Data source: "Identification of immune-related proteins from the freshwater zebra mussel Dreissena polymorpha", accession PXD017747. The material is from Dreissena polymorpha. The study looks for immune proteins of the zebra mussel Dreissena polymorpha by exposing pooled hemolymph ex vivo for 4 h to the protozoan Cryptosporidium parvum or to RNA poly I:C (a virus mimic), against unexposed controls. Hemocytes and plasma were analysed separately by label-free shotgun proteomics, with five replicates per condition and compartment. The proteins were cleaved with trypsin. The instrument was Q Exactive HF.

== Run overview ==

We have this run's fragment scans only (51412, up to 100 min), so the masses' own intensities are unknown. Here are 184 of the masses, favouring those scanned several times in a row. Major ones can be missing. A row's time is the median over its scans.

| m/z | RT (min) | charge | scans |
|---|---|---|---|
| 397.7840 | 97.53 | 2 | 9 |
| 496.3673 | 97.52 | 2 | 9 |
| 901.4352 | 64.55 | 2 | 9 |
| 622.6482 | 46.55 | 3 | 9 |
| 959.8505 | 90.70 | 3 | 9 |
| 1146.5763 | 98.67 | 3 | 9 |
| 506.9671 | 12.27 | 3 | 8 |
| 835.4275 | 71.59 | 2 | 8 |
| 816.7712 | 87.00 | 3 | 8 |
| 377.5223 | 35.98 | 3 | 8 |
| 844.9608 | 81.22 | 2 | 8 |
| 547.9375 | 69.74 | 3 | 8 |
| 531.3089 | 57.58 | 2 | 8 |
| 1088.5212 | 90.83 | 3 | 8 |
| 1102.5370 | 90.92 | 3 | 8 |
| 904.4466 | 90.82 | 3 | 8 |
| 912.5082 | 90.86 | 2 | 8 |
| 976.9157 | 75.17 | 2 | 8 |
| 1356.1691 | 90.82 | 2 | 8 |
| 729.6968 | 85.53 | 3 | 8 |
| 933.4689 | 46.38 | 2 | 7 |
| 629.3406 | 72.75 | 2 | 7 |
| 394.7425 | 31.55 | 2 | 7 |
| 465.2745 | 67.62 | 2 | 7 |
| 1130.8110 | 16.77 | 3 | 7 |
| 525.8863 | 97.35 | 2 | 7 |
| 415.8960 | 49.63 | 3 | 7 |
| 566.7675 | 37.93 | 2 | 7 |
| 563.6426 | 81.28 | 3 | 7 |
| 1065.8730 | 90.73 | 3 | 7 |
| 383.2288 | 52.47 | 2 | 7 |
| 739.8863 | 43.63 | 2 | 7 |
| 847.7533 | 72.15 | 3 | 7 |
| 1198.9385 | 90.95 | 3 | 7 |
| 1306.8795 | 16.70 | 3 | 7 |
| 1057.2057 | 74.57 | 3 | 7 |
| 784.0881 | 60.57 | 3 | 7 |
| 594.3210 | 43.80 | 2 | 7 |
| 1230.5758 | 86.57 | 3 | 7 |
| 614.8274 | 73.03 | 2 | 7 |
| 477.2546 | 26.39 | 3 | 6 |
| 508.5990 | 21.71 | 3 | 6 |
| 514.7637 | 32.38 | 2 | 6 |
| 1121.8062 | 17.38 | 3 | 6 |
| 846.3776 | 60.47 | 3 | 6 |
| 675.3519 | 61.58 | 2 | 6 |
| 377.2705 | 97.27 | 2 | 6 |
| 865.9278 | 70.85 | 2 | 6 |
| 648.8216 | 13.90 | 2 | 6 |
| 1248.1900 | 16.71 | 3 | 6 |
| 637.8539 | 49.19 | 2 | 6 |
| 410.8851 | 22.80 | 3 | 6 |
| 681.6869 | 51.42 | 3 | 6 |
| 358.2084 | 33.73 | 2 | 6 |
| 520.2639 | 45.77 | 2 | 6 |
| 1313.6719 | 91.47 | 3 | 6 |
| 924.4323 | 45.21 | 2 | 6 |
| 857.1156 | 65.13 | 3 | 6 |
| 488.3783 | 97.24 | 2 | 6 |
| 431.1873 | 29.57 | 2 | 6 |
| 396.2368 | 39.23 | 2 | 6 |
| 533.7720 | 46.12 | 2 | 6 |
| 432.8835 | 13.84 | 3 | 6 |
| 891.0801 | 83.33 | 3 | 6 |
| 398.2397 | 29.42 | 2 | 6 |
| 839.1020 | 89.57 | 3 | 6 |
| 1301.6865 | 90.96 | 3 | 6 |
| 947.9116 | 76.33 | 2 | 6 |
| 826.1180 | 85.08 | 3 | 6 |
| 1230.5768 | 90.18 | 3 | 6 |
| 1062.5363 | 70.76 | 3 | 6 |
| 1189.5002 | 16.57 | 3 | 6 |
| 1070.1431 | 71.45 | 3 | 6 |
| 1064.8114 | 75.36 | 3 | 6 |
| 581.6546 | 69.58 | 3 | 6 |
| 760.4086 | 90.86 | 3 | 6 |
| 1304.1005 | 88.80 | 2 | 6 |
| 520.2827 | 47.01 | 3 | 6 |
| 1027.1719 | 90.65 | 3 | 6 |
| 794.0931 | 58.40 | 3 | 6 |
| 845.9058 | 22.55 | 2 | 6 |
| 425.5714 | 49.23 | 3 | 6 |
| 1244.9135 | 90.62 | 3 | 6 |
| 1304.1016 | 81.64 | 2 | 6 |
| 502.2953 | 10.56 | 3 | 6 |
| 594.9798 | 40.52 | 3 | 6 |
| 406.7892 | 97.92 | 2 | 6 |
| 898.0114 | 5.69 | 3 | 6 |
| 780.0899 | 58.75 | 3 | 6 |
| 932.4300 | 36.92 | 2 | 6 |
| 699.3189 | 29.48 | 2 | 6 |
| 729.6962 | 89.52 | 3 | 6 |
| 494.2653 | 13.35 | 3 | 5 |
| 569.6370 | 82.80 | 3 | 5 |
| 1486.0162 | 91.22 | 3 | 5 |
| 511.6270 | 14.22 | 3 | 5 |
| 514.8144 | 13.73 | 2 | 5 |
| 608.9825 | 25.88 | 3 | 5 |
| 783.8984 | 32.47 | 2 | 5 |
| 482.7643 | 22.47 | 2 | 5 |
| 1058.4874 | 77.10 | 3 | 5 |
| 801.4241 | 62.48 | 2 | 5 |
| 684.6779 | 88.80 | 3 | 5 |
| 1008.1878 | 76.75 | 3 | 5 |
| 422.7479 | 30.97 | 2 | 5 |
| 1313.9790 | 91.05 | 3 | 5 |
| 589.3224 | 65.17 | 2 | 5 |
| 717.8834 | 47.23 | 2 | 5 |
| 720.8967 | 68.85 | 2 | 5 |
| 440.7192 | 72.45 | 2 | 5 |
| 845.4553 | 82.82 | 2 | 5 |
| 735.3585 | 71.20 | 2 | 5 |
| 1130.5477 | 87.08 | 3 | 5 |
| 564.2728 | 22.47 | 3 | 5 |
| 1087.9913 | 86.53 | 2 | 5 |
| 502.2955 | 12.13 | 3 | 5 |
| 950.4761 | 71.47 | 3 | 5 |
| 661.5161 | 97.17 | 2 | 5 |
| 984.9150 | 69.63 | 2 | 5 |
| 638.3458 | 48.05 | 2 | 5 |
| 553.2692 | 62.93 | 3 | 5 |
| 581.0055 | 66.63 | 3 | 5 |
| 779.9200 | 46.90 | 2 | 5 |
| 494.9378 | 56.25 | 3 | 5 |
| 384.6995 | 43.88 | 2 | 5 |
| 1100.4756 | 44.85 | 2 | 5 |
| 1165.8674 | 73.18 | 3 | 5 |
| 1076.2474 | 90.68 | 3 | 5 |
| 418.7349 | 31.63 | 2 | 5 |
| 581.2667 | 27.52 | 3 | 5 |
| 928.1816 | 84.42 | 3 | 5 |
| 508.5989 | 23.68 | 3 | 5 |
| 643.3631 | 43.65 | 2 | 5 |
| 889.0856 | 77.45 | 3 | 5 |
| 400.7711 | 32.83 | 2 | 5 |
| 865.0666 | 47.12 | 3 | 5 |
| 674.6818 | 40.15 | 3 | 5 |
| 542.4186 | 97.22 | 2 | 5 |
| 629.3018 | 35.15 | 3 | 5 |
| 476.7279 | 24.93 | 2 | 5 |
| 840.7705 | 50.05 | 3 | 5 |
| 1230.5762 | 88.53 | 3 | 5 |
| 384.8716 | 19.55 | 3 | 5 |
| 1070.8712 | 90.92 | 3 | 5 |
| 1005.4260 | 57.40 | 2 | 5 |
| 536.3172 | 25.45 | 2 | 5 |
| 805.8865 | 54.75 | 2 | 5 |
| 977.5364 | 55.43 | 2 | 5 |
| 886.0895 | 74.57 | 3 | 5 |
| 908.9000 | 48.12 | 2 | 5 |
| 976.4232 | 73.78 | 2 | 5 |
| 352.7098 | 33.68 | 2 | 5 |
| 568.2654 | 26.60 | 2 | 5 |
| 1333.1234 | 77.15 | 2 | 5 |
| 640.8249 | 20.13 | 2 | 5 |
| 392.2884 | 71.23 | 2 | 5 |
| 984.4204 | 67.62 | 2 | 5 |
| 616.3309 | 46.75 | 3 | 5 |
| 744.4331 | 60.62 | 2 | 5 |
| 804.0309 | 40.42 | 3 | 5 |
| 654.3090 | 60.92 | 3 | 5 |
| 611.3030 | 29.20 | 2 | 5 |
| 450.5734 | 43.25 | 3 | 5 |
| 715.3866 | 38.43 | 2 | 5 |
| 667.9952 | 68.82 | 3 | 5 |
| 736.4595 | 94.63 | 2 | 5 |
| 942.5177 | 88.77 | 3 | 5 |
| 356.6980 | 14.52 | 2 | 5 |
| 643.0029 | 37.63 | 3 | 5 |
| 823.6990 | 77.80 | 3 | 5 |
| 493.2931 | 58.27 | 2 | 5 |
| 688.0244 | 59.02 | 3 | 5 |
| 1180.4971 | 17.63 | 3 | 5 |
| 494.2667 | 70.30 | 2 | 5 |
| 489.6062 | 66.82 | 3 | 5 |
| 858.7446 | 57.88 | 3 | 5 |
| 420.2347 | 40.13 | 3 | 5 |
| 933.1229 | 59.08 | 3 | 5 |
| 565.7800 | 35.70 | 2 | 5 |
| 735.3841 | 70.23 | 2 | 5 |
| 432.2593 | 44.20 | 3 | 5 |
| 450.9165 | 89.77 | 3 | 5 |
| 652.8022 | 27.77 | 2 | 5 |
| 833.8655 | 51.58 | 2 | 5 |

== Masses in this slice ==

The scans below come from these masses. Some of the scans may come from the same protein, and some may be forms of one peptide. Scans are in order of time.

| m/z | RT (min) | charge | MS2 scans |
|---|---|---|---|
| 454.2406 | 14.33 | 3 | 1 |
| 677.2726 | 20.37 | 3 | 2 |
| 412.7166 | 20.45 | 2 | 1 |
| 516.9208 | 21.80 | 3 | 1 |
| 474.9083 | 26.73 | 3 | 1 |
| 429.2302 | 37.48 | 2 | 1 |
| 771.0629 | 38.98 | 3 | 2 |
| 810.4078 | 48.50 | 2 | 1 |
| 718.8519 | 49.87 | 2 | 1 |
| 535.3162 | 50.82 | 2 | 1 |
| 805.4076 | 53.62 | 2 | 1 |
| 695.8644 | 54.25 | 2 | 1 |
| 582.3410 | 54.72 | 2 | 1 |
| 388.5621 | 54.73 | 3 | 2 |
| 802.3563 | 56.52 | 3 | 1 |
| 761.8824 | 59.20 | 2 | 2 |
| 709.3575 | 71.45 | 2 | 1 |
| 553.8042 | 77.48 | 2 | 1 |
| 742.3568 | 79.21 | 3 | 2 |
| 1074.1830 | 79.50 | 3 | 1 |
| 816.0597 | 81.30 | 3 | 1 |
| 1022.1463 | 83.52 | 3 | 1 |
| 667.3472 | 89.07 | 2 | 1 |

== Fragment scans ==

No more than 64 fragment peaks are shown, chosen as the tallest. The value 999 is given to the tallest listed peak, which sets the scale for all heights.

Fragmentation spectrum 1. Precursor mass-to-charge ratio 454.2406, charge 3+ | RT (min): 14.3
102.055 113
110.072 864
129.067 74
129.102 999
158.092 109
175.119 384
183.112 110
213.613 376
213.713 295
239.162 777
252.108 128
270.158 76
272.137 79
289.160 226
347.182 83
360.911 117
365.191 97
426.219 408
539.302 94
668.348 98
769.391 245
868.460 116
Labelled peaks:
immonium E: 102.055
immonium H: 110.072
y1-NH3: 158.092
y1: 175.119
y3++: 213.613
internal NH: 252.108
y4++: 270.158
y2-NH3: 272.137
y2: 289.160
b6++: 347.182
b3: 365.191
y3: 426.219
y4: 539.302
y5: 668.348
y6: 769.391
y7: 868.460
Putative peptide: INHQVTEIHNR
Confidence: very high

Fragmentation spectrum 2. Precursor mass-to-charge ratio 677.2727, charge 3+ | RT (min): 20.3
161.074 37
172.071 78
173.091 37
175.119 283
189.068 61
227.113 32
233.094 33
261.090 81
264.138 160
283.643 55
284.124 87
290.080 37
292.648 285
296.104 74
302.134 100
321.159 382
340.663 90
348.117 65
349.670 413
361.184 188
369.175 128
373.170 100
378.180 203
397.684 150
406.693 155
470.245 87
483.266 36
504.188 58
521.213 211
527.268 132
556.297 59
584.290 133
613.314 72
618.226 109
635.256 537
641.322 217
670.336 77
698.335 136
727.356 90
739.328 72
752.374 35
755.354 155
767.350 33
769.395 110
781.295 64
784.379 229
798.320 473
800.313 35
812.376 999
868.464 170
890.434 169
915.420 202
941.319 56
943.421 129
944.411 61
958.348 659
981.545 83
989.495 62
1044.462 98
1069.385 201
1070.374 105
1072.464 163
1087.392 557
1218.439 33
Labelled peaks: nothing assigned
Putative peptide: unassigned

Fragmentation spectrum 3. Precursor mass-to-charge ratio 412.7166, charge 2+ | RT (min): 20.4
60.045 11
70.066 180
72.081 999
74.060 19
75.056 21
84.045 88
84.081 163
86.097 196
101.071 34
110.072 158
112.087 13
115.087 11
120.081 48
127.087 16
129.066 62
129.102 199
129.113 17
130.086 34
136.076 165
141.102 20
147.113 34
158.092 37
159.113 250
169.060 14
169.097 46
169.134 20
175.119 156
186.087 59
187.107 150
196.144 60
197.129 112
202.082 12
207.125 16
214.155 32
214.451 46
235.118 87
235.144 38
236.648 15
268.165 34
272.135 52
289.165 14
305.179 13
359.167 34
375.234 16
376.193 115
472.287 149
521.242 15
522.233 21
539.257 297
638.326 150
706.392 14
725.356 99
Labelled peaks:
immonium S: 60.045
immonium V: 72.081
immonium R-NH3: 112.087
immonium R: 129.113
immonium Y: 136.076
y1-NH3: 158.092
a2: 159.113
b2-H2O: 169.097
y1: 175.119
b2: 187.107
internal SN: 202.082
b3-H2O: 268.165
y2-NH3: 272.135
y2: 289.165
y3-NH3: 359.167
y3: 376.193
y4-H2O: 521.242
y4-NH3: 522.233
y4: 539.257
y5: 638.326
y6: 725.356
Putative peptide: VSVYSNR
Confidence: very high

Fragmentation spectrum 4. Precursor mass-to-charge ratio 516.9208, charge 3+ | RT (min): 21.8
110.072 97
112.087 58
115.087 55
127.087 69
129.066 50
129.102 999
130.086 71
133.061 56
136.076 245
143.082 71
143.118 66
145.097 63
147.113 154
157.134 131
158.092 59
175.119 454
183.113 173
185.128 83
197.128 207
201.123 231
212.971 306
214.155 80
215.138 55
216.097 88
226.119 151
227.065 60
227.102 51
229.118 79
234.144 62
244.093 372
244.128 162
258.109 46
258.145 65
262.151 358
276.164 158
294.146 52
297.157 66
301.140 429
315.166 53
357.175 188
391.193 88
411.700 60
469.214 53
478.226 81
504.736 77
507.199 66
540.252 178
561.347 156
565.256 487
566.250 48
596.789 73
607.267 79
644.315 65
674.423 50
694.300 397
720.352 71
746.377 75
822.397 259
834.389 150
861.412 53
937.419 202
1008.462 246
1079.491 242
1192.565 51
Labelled peaks:
immonium R-NH3: 112.087
internal AA-CO: 115.087
internal AA: 143.082
internal LA-CO: 157.134
y1-NH3: 158.092
y1: 175.119
internal LA: 185.128
a2: 201.123
internal DQ-CO: 216.097
b2: 229.118
internal DQ: 244.093
internal DK: 244.128
internal AAD: 258.109
internal KE: 258.145
y2: 262.151
internal ADK: 315.166
b3: 357.175
y3: 391.193
y7++: 411.700
y8++: 469.214
y4: 478.226
y9++: 504.736
y10++: 540.252
y5: 565.256
y11++: 596.789
b12++: 644.315
y6: 694.300
y7: 822.397
y8: 937.419
y9: 1008.462
y10: 1079.491
y11: 1192.565
Putative peptide: LDQLAADKESSESR
Confidence: very high

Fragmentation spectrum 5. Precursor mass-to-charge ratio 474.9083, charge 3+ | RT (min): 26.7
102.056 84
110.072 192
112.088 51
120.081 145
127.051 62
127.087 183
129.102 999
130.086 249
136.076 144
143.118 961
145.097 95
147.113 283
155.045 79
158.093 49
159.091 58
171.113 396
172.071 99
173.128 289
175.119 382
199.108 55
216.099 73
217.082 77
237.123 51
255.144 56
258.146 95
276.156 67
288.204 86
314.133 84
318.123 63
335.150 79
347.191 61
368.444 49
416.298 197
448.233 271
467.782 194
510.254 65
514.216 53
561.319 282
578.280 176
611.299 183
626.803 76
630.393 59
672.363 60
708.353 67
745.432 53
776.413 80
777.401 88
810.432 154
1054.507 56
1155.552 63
Labelled peaks:
immonium E: 102.056
y1-H2O: 129.102
y1-NH3: 130.086
immonium Y: 136.076
a2: 143.118
y1: 147.113
b2: 171.113
internal PT: 199.108
internal TD: 217.082
y2-H2O: 258.146
y2: 276.156
internal PTD: 314.133
y3: 347.191
b9-H2O++: 448.233
y4: 510.254
internal PTDEA: 514.216
y10++: 578.280
y5: 611.299
y11++: 626.803
y7: 810.432
y9: 1054.507
y10: 1155.552
Putative peptide: AVPTDEAKTYAEK
Confidence: very high

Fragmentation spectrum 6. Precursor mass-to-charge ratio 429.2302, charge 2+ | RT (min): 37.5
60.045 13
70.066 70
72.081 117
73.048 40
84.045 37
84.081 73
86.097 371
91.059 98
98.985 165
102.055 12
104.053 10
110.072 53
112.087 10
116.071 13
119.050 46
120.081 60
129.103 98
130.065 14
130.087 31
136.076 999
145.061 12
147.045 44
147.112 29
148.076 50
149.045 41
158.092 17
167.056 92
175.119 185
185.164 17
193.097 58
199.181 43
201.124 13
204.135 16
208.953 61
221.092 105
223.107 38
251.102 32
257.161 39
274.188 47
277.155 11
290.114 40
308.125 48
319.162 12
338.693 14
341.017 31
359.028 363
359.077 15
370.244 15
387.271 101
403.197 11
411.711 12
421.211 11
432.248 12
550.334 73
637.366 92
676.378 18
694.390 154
Labelled peaks:
immonium S: 60.045
immonium V: 72.081
immonium L/I: 86.097
immonium R-NH3: 112.087
immonium Y: 136.076
internal GS: 145.061
y1-NH3: 158.092
y1: 175.119
a2: 193.097
b2: 221.092
internal SY-CO: 223.107
internal SY: 251.102
y2-NH3: 257.161
y2: 274.188
internal YL: 277.155
b3-H2O: 290.114
b3: 308.125
y6-H2O++: 338.693
y3-NH3: 370.244
y3: 387.271
internal GSYL: 421.211
y4: 550.334
y5: 637.366
y6-H2O: 676.378
y6: 694.390
Putative peptide: YGSYLVR
Confidence: very high

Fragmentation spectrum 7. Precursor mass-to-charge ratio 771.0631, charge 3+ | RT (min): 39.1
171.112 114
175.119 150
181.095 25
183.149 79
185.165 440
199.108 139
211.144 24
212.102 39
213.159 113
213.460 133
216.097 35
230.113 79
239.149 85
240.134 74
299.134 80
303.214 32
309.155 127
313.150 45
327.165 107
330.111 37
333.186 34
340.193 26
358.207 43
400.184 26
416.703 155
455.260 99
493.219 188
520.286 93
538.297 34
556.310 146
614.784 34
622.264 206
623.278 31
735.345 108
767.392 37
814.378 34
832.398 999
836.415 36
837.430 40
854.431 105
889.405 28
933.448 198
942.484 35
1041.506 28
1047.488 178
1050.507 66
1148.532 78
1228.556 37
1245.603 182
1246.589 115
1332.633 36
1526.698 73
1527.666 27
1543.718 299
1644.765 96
Labelled peaks:
internal PT-CO: 171.112
y1: 175.119
internal PT-H2O: 181.095
internal LP-CO: 183.149
a2: 185.165
internal PT: 199.108
internal LP: 211.144
internal PN: 212.102
b2: 213.159
internal TN: 216.097
internal TQ: 230.113
internal PNS: 299.134
internal PTQ-H2O: 309.155
internal TPN: 313.150
internal PTQ: 327.165
y3: 333.186
internal TQK: 358.207
internal TPNS: 400.184
y7++: 416.703
internal PTQK: 455.260
y4: 493.219
internal PTQKT: 556.310
y11-NH3++: 614.784
y5: 622.264
y6: 735.345
y7: 832.398
y8: 933.448
y19-NH3++: 1041.506
y9: 1047.488
y10: 1148.532
y11-NH3: 1228.556
y12: 1332.633
y14-NH3: 1526.698
y14: 1543.718
y15: 1644.765
Putative peptide: VLPTQKTPNSPTNTPLEC(cam)ASR
Confidence: very high

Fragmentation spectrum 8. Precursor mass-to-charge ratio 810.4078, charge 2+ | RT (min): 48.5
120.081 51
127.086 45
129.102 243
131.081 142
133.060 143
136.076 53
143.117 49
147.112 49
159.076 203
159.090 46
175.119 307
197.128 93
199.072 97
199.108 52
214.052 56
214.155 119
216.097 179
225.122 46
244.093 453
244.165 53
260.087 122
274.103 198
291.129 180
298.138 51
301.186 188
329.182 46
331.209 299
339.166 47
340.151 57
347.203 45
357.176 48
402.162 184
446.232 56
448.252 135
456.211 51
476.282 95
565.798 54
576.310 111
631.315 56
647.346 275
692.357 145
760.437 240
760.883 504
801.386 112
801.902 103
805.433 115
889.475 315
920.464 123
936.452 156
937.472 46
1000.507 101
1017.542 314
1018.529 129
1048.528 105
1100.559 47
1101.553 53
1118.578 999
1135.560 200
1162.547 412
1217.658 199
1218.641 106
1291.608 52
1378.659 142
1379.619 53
Labelled peaks:
a2: 131.081
b2: 159.076
y1: 175.119
internal DQ-CO: 216.097
internal DQ: 244.093
b3: 274.103
internal QVT: 329.182
y3: 347.203
b4: 402.162
y4: 448.252
y5: 576.310
y6: 647.346
y7: 760.437
p-NH3++: 801.386
y8: 889.475
y9-NH3: 1000.507
y10-H2O: 1100.559
y10-NH3: 1101.553
y10: 1118.578
y11: 1217.658
Putative peptide: SADQVTQELAQTTAR via the M+1 peak
Confidence: very high

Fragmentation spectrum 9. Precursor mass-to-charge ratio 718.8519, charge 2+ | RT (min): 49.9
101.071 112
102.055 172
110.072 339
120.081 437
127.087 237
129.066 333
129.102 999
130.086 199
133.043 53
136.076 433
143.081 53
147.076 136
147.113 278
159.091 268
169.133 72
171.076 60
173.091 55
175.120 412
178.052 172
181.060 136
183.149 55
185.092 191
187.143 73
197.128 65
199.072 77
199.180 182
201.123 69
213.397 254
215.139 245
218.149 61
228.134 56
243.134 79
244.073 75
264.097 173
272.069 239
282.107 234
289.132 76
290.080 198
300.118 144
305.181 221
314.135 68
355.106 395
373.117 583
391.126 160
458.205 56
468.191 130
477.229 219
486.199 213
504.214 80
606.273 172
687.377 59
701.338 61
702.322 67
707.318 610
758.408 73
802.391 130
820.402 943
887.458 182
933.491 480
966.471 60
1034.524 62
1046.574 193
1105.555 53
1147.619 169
Labelled peaks:
a1: 102.055
y1-H2O: 129.102
y1-NH3: 130.086
immonium C(cam): 133.043
y1: 147.113
internal TL-CO: 187.143
internal TL-H2O: 197.128
y2-NH3: 201.123
internal TL: 215.139
y2: 218.149
b2-H2O: 272.069
b2: 290.080
y3: 305.181
b3-H2O: 373.117
b3: 391.126
y5: 477.229
b4-H2O: 486.199
b4: 504.214
y6: 606.273
y7: 707.318
y8-H2O: 802.391
y8: 820.402
y9: 933.491
y10: 1046.574
y11: 1147.619
Putative peptide: EC(cam)TLILTEGDSAK
Confidence: very high

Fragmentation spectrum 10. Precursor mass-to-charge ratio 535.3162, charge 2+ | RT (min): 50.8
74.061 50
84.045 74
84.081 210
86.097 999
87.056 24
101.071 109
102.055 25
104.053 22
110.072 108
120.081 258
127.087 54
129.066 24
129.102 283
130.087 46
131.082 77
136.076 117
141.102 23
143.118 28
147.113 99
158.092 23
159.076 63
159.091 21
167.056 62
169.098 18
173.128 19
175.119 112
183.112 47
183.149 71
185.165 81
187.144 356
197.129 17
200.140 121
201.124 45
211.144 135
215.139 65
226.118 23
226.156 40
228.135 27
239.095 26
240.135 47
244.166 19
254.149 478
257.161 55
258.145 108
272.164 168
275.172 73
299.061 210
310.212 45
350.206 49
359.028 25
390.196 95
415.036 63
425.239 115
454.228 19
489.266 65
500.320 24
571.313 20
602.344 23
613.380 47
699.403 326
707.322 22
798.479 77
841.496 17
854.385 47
Labelled peaks:
immonium T: 74.061
immonium Q-NH3: 84.045
immonium K-NH3: 84.081
immonium L/I: 86.097
immonium Q: 101.071
y1-H2O: 129.102
y1-NH3: 130.087
a2: 131.082
y1: 147.113
b2: 159.076
internal PL-CO: 183.149
internal TI-CO: 187.144
internal VP: 197.129
internal PL: 211.144
internal TI: 215.139
a3: 244.166
b3-H2O: 254.149
y2-H2O: 257.161
y2-NH3: 258.145
b3: 272.164
y2: 275.172
internal IVP: 310.212
y6++: 350.206
y3: 390.196
internal PLVD: 425.239
y4: 489.266
y5: 602.344
y6: 699.403
y7: 798.479
Putative peptide: GTIVPLVDQK
Confidence: very high

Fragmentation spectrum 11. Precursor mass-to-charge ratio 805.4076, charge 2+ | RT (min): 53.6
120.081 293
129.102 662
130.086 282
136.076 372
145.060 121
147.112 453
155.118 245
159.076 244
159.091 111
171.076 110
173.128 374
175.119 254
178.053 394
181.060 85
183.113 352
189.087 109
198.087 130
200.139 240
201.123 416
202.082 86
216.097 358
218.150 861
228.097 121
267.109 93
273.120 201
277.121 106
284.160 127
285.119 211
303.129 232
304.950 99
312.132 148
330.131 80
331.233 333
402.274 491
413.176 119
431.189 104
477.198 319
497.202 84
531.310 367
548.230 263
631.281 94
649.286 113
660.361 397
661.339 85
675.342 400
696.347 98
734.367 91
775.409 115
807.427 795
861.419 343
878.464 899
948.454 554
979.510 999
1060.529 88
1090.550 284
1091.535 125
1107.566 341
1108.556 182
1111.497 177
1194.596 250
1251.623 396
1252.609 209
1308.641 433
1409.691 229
Labelled peaks:
immonium F: 120.081
y1-H2O: 129.102
y1-NH3: 130.086
internal GS: 145.060
y1: 147.112
internal TG: 159.076
internal ST-H2O: 171.076
a2: 173.128
b2-H2O: 183.113
internal ST: 189.087
internal SQ-H2O: 198.087
y2-H2O: 200.139
b2: 201.123
internal GGS: 202.082
internal SQ: 216.097
y2: 218.150
internal GSQ: 273.120
b3-H2O: 284.160
internal STGG: 303.129
internal EEA: 330.131
y3: 331.233
y4: 402.274
internal AFEE: 477.198
y5: 531.310
y6: 660.361
y14-H2O++: 696.347
y7: 807.427
y8: 878.464
y9: 979.510
y10-NH3: 1090.550
y10: 1107.566
y11: 1194.596
y12: 1251.623
y13: 1308.641
y14: 1409.691
Putative peptide: ISTGGSQTAFEEAIAK
Confidence: very high

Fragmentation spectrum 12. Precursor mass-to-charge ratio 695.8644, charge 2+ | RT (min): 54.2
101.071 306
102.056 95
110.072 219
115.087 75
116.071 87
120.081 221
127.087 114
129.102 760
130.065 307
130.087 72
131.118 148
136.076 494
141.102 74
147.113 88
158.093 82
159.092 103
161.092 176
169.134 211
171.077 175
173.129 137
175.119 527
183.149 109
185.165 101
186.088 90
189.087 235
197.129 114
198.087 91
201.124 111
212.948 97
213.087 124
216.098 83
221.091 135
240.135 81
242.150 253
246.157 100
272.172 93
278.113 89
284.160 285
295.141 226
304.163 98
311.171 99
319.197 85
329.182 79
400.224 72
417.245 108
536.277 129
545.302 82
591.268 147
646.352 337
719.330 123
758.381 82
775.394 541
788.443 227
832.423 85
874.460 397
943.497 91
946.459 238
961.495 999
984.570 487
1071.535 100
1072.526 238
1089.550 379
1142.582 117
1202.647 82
Labelled peaks:
immonium Q: 101.071
immonium E: 102.056
y1-NH3: 158.093
a2: 161.092
b2-H2O: 171.077
internal SL-CO: 173.129
y1: 175.119
b2: 189.087
internal QS-H2O: 198.087
internal SL: 201.124
internal QS: 216.098
internal LQ: 242.150
b3-H2O: 284.160
y2: 304.163
internal SLQ-H2O: 311.171
internal SLQ: 329.182
y3: 417.245
y9-H2O++: 536.277
y4: 545.302
y5: 646.352
y6: 775.394
y7: 874.460
y8: 961.495
y9-H2O: 1071.535
y9-NH3: 1072.526
y9: 1089.550
y10: 1202.647
Putative peptide: TSLQSVETQLER
Confidence: very high

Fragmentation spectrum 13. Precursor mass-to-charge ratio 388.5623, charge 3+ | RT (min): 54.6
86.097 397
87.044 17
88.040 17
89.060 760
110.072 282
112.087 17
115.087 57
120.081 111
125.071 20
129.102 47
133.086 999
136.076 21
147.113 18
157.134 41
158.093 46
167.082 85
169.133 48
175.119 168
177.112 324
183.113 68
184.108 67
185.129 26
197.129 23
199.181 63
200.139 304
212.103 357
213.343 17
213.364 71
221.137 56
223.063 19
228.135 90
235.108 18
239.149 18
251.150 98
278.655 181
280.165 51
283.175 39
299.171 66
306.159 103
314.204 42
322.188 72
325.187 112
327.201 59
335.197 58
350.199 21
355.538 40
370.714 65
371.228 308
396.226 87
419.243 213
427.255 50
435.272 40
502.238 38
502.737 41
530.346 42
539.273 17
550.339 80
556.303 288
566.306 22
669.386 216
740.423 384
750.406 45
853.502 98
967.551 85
Labelled peaks:
immonium L/I: 86.097
immonium H: 110.072
immonium R-NH3: 112.087
y1-NH3: 158.093
a2: 169.133
y1: 175.119
b2: 197.129
y4++: 278.655
a3: 283.175
internal NIA: 299.171
y2: 306.159
internal AIH: 322.188
internal PNI: 325.187
y5++: 335.197
y9+++: 355.538
y6++: 370.714
internal PNIA: 396.226
y3: 419.243
y7++: 427.255
internal IAIH: 435.272
y4-NH3: 539.273
y4: 556.303
y5: 669.386
y6: 740.423
y7: 853.502
y8: 967.551
Putative peptide: VPNIAIHLMR
Confidence: very high

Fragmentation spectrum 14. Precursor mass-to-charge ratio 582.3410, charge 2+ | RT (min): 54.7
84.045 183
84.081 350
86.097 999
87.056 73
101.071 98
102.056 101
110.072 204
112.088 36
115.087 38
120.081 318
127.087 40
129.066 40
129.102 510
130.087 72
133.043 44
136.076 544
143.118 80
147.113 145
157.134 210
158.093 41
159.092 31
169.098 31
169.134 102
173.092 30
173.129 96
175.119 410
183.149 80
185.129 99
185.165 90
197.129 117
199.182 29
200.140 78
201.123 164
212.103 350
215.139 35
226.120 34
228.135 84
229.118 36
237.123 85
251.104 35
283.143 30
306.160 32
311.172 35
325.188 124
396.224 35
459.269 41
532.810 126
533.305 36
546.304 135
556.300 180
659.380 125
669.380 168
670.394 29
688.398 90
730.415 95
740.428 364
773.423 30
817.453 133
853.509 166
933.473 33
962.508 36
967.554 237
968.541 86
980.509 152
The same neutral mass as scan 13, in a different charge state and at about the same time. The peaks in common include that scan's b2, y1, y2, y4, y5, y6, y7 and y8.
Labelled peaks:
immonium L/I: 86.097
immonium N: 87.056
immonium H: 110.072
immonium R-NH3: 112.088
y1-NH3: 158.093
a2: 169.134
y1: 175.119
b2: 197.129
y2: 306.160
b3: 311.172
internal PNI: 325.188
internal PNIA: 396.224
y9++: 532.810
y4: 556.300
y5: 669.380
y6: 740.428
y7: 853.509
y8: 967.554
Putative peptide: VPNIAIHLMR
Confidence: very high

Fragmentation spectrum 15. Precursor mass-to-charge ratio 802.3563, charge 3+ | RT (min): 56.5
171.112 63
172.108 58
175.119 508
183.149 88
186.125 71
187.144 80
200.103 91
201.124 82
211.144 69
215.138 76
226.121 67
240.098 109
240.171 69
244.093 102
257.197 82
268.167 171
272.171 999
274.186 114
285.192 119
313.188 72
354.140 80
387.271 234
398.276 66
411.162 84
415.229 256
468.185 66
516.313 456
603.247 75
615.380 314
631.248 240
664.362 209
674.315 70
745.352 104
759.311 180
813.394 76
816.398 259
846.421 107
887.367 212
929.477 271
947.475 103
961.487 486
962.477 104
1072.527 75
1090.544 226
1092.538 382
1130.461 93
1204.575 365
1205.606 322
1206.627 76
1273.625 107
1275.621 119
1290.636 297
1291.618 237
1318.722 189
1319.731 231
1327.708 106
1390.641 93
Labelled peaks:
y1: 175.119
y2: 274.186
b3: 354.140
y3: 387.271
b4: 411.162
b5: 468.185
y4: 516.313
a6: 603.247
y5: 615.380
b6: 631.248
b7: 759.311
b8: 887.367
y7: 961.487
y8-H2O: 1072.527
y8: 1090.544
b10: 1130.461
y9: 1204.575
y10: 1275.621
y11: 1390.641
Putative peptide: SEHGGYQQQDANEC(cam)WVEIVR
Confidence: very high

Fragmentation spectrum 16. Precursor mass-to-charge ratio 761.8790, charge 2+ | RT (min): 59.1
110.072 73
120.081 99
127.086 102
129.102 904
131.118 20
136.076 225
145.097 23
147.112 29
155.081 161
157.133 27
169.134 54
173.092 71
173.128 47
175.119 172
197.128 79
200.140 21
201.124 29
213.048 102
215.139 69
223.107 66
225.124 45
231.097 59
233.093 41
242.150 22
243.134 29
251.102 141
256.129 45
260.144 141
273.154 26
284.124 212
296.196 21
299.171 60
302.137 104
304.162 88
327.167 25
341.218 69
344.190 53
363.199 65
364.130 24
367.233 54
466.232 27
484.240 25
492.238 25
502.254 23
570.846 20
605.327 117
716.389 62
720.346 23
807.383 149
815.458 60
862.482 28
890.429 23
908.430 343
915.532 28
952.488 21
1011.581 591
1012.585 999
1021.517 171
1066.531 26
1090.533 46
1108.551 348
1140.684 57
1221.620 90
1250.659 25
Labelled peaks:
a2: 145.097
b2-H2O: 155.081
b2: 173.092
y1: 175.119
b3-H2O: 284.124
b3: 302.137
y3: 363.199
b5-H2O: 484.240
y4: 492.238
b5: 502.254
y5: 605.327
b7: 716.389
y6: 720.346
y7: 807.383
y8-H2O: 890.429
y8: 908.430
y9: 1021.517
y10-H2O: 1090.533
y10: 1108.551
y11: 1221.620
Putative peptide: ATELSLTSDLESTR
Confidence: high

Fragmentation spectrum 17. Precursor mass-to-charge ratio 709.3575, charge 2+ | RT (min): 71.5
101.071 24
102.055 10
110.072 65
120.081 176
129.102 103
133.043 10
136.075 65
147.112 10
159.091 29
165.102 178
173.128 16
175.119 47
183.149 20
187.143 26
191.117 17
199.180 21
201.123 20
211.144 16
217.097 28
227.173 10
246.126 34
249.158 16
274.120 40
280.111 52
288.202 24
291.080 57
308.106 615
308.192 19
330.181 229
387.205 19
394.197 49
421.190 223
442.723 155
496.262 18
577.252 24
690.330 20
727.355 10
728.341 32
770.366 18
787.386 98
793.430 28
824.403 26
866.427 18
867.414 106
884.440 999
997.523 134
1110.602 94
Labelled peaks:
immonium Q: 101.071
immonium F: 120.081
immonium C(cam): 133.043
y1: 175.119
internal IP-CO: 183.149
internal LI-CO: 199.180
internal IP: 211.144
internal LI: 227.173
internal C(cam)L-CO: 246.126
internal C(cam)L: 274.120
a2: 280.111
b2: 308.106
internal C(cam)LI: 387.205
y6++: 394.197
b3: 421.190
y7++: 442.723
y4: 577.252
y5: 690.330
y6-NH3: 770.366
y6: 787.386
y7-NH3: 867.414
y7: 884.440
y8: 997.523
y9: 1110.602
Putative peptide: FC(cam)LIPPLC(cam)QNR
Confidence: moderate

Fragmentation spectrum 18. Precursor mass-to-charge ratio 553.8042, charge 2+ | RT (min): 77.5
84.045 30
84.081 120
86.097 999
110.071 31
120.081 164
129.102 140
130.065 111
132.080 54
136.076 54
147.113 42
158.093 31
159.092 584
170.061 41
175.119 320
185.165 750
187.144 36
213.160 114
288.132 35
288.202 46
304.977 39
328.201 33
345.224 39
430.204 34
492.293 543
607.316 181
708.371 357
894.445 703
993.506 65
Labelled peaks:
immonium L/I: 86.097
immonium F: 120.081
y1-NH3: 158.093
immonium W: 159.092
y1: 175.119
a2: 185.165
b2: 213.160
internal WT: 288.132
y2: 288.202
y3-NH3: 328.201
y3: 345.224
y4: 492.293
y5: 607.316
y6: 708.371
y7: 894.445
y8: 993.506
Putative peptide: LVWTDFGLR
Confidence: very high

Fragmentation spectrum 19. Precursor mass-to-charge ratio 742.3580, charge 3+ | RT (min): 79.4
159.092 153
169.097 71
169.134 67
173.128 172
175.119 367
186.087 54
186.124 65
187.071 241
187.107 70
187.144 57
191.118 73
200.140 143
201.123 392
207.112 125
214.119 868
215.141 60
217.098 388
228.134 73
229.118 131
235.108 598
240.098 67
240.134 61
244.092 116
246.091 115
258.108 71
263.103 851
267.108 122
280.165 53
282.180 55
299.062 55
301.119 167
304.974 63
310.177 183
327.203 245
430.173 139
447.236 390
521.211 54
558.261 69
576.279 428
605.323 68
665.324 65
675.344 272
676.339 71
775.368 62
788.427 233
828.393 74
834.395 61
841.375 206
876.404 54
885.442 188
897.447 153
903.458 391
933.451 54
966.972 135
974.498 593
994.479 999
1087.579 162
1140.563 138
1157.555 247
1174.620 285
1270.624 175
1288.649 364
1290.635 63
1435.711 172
Labelled peaks:
internal SL-CO: 173.128
internal GE: 187.071
internal SL: 201.123
internal VGG: 214.119
internal DL: 229.118
a2: 235.108
internal EQ-H2O: 240.098
internal GGE: 244.092
internal EQ: 258.108
b2: 263.103
internal EH: 267.108
y2: 310.177
internal EHY: 430.173
y3: 447.236
y4-H2O: 558.261
y4: 576.279
y5: 675.344
y6: 788.427
y7-H2O: 885.442
y7: 903.458
y8: 974.498
y9: 1087.579
y10: 1174.620
y11-H2O: 1270.624
y11: 1288.649
y12: 1435.711
Putative peptide: FDVGGGEQFNSLADLVEHYK
Confidence: very high

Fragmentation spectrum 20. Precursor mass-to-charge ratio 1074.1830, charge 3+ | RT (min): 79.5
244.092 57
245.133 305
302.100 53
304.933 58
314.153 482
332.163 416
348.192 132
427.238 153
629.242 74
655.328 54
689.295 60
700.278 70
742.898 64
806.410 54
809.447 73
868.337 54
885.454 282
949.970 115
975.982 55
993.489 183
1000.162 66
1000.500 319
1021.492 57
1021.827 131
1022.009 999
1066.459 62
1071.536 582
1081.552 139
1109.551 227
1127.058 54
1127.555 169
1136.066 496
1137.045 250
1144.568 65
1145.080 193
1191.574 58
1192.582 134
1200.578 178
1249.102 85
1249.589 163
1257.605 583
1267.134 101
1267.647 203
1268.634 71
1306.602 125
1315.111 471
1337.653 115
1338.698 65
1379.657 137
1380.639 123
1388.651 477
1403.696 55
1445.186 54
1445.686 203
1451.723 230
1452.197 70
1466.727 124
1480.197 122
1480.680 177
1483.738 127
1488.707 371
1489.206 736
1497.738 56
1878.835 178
Labelled peaks:
internal NE: 244.092
b2: 245.133
b3-H2O: 314.153
b3: 332.163
internal SLF: 348.192
b4-H2O: 427.238
y14++: 806.410
y16++: 885.454
y17++: 949.970
y18++: 993.489
y19++: 1022.009
y20++: 1071.536
y21-H2O++: 1127.058
y21-NH3++: 1127.555
y21++: 1136.066
y22-H2O++: 1191.574
y22++: 1200.578
y23-NH3++: 1249.102
y23++: 1257.605
y10-NH3: 1267.647
y24-NH3++: 1306.602
y24++: 1315.111
y11-NH3: 1338.698
y25-H2O++: 1379.657
y25++: 1388.651
y26++: 1445.186
y13-NH3: 1466.727
y27-NH3++: 1480.197
y27++: 1488.707
y27++ iso1: 1489.206
Putative peptide: MISLFDNEEVGSESAQGAASSFQEYVLRR
Confidence: very high

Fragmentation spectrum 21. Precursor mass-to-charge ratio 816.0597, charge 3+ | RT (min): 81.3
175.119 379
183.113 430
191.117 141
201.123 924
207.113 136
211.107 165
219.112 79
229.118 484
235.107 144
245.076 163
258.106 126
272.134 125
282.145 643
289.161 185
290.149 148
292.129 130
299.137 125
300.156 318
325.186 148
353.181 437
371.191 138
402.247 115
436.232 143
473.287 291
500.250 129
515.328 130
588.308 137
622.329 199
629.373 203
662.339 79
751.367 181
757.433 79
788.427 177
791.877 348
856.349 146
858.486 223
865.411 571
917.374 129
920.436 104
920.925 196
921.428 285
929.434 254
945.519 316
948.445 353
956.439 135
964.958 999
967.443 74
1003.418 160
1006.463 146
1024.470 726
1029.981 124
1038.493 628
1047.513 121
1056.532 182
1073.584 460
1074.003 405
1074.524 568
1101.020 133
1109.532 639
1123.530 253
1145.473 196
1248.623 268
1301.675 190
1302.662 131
Labelled peaks:
y1: 175.119
internal AF-CO: 191.117
a2: 201.123
b2-H2O: 211.107
internal AF: 219.112
b2: 229.118
y2-NH3: 272.134
b3-H2O: 282.145
y2: 289.161
internal AAF: 290.149
internal FGS: 292.129
b3: 300.156
b4-H2O: 353.181
b4: 371.191
y3: 402.247
b5-H2O: 500.250
y4: 515.328
y5: 629.373
y6: 757.433
y14++: 791.877
y7: 858.486
y15++: 865.411
y16-H2O++: 920.436
y16-NH3++: 920.925
y16-NH3++ iso1: 921.428
y16++: 929.434
y8: 945.519
y17-NH3++: 956.439
y17++: 964.958
y18-NH3++: 1029.981
y18++: 1038.493
y9-NH3: 1056.532
y9: 1073.584
y19++: 1074.003
y20-NH3++: 1101.020
y20++: 1109.532
b11: 1145.473
y11: 1301.675
Putative peptide: EVAAFAQFGSDLDQSTQNLLNR, carrying a sodium ion in place of a proton (+21.982 Da) at an undetermined site
Confidence: high

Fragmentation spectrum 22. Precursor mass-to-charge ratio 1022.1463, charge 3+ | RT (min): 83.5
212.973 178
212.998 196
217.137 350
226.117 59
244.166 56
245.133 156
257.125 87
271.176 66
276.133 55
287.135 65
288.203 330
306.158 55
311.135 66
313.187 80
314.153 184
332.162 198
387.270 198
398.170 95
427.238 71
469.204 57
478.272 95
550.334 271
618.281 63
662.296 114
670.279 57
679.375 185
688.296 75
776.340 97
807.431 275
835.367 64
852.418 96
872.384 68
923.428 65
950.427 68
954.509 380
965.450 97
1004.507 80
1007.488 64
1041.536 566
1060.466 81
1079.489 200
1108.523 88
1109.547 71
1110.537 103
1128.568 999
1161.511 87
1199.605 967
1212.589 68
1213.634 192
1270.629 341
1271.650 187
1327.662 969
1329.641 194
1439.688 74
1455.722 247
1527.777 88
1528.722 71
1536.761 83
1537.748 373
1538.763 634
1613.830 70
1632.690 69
Labelled peaks:
a2: 217.137
b2: 245.133
internal AQG: 257.125
y2-NH3: 271.176
internal FQ: 276.133
internal SAQ: 287.135
y2: 288.203
b3-H2O: 314.153
b3: 332.162
y3: 387.270
b4-H2O: 427.238
y4: 550.334
y5: 679.375
y6: 807.431
b8: 950.427
y7: 954.509
y8: 1041.536
y9: 1128.568
b10-NH3: 1161.511
y10: 1199.605
y11: 1270.629
y12: 1327.662
y13: 1455.722
Putative peptide: MISLFDNEEVGSESAQGAASSFQEYVLR
Confidence: very high

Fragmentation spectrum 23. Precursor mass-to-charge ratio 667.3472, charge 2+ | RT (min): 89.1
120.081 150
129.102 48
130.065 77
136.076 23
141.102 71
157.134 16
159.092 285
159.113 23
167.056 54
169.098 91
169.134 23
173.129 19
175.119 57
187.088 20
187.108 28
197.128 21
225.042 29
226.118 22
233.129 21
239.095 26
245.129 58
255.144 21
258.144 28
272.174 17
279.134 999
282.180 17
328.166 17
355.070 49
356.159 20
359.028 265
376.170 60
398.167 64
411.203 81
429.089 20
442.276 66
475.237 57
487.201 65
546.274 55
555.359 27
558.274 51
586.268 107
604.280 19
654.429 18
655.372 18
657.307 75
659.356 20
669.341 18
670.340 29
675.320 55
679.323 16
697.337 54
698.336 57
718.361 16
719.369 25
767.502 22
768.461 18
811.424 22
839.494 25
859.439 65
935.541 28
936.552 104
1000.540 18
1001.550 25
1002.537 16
Labelled peaks:
immonium F: 120.081
immonium Y: 136.076
y2: 279.134
internal LAP: 282.180
b3-H2O: 356.159
internal PFM: 376.170
internal PFMV: 475.237
b4-H2O: 487.201
internal PFMVA: 546.274
b5-H2O: 586.268
b5: 604.280
b6-H2O: 657.307
internal PFMVAL: 659.356
b6: 675.320
b8: 859.439
Putative peptide: EPFMVALAPVPY
Confidence: moderate

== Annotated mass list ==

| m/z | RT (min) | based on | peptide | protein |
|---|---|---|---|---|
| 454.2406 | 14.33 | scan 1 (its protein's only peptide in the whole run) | INHQVTEIHNR | Peroxisomal ATPase PEX1 (A0A9D4G5S8) (rests on one peptide) |
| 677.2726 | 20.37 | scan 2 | not assigned | - |
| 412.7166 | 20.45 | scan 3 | VSVYSNR | WSC domain-containing protein (A0A9D4FAE9) |
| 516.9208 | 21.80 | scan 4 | LDQLAADKESSESR | Huntingtin interacting protein 1 (A0A9D4N3U3) |
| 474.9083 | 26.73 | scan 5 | AVPTDEAKTYAEK | Ras-related protein Rab-11A (A0A9D4MGM6) |
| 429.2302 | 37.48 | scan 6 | YGSYLVR | protein-tyrosine-phosphatase (A0A9D4IZN8) |
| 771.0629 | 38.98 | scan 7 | VLPTQKTPNSPTNTPLEC(cam)ASR | WSC domain-containing protein (A0A9D4FAE9) |
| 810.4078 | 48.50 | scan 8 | SADQVTQELAQTTAR via the M+1 peak | Huntingtin interacting protein 1 (A0A9D4N3U3) |
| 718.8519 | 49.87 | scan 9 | EC(cam)TLILTEGDSAK | DNA topoisomerase 2 (A0A9D4IBP9) |
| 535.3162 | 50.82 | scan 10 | GTIVPLVDQK | DNA topoisomerase 2 (A0A9D4IBP9) |
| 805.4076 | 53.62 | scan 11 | ISTGGSQTAFEEAIAK | Aspartyl aminopeptidase (A0A9D3YJQ0) |
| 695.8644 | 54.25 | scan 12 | TSLQSVETQLER | Huntingtin interacting protein 1 (A0A9D4N3U3) |
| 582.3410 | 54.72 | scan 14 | VPNIAIHLMR | Aspartyl aminopeptidase (A0A9D3YJQ0) |
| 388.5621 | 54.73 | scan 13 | VPNIAIHLMR | Aspartyl aminopeptidase (A0A9D3YJQ0) |
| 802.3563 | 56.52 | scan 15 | SEHGGYQQQDANEC(cam)WVEIVR | Ubiquitin carboxyl-terminal hydrolase 14 (A0A9D4CWC0) |
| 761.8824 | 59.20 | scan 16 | ATELSLTSDLESTR | Huntingtin interacting protein 1 (A0A9D4N3U3) |
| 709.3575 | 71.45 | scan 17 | FC(cam)LIPPLC(cam)QNR (uncertain) | - |
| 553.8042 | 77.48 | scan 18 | LVWTDFGLR | Mannosyl-oligosaccharide glucosidase (A0A9D4EWX5) |
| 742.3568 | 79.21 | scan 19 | FDVGGGEQFNSLADLVEHYK | protein-tyrosine-phosphatase (A0A9D4IZN8) |
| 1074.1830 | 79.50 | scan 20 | MISLFDNEEVGSESAQGAASSFQEYVLRR | Aspartyl aminopeptidase (A0A9D3YJQ0) |
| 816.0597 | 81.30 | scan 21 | EVAAFAQFGSDLDQSTQNLLNR + a sodium ion in place of a proton (+21.982 Da) (site open) | ATP synthase alpha subunit C-terminal domain-containing protein (A0A9D4QQG4) |
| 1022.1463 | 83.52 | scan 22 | MISLFDNEEVGSESAQGAASSFQEYVLR | Aspartyl aminopeptidase (A0A9D3YJQ0) |
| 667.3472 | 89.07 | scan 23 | EPFMVALAPVPY (uncertain) | Peptidyl-prolyl cis-trans isomerase (A0A9D4E601), if the peptide is right |

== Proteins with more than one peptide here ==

- Scans 3 and 7: 2 peptides of WSC domain-containing protein (DPMN_146492, A0A9D4FAE9). These scans cover residues 137-143 and 158-178 of its 232 residues.
- Scans 4, 8, 12 and 16: 4 peptides of Huntingtin interacting protein 1 (DPMN_011321, A0A9D4N3U3). These scans cover residues 515-529, 564-589 and 662-675 of its 1089 residues.
- Scans 6 and 19: 2 peptides of protein-tyrosine-phosphatase (DPMN_168460, A0A9D4IZN8). These scans cover residues 86-92 and 125-144 of its 649 residues.
- Scans 9 and 10: 2 peptides of DNA topoisomerase 2 (DPMN_188826, A0A9D4IBP9). These scans cover residues 491-503 and 935-944 of its 1661 residues.
- Scans 11, 13, 14, 20 and 22: 4 peptides of Aspartyl aminopeptidase (DPMN_074403, A0A9D3YJQ0). These scans cover residues 155-164 and 291-335 of its 470 residues.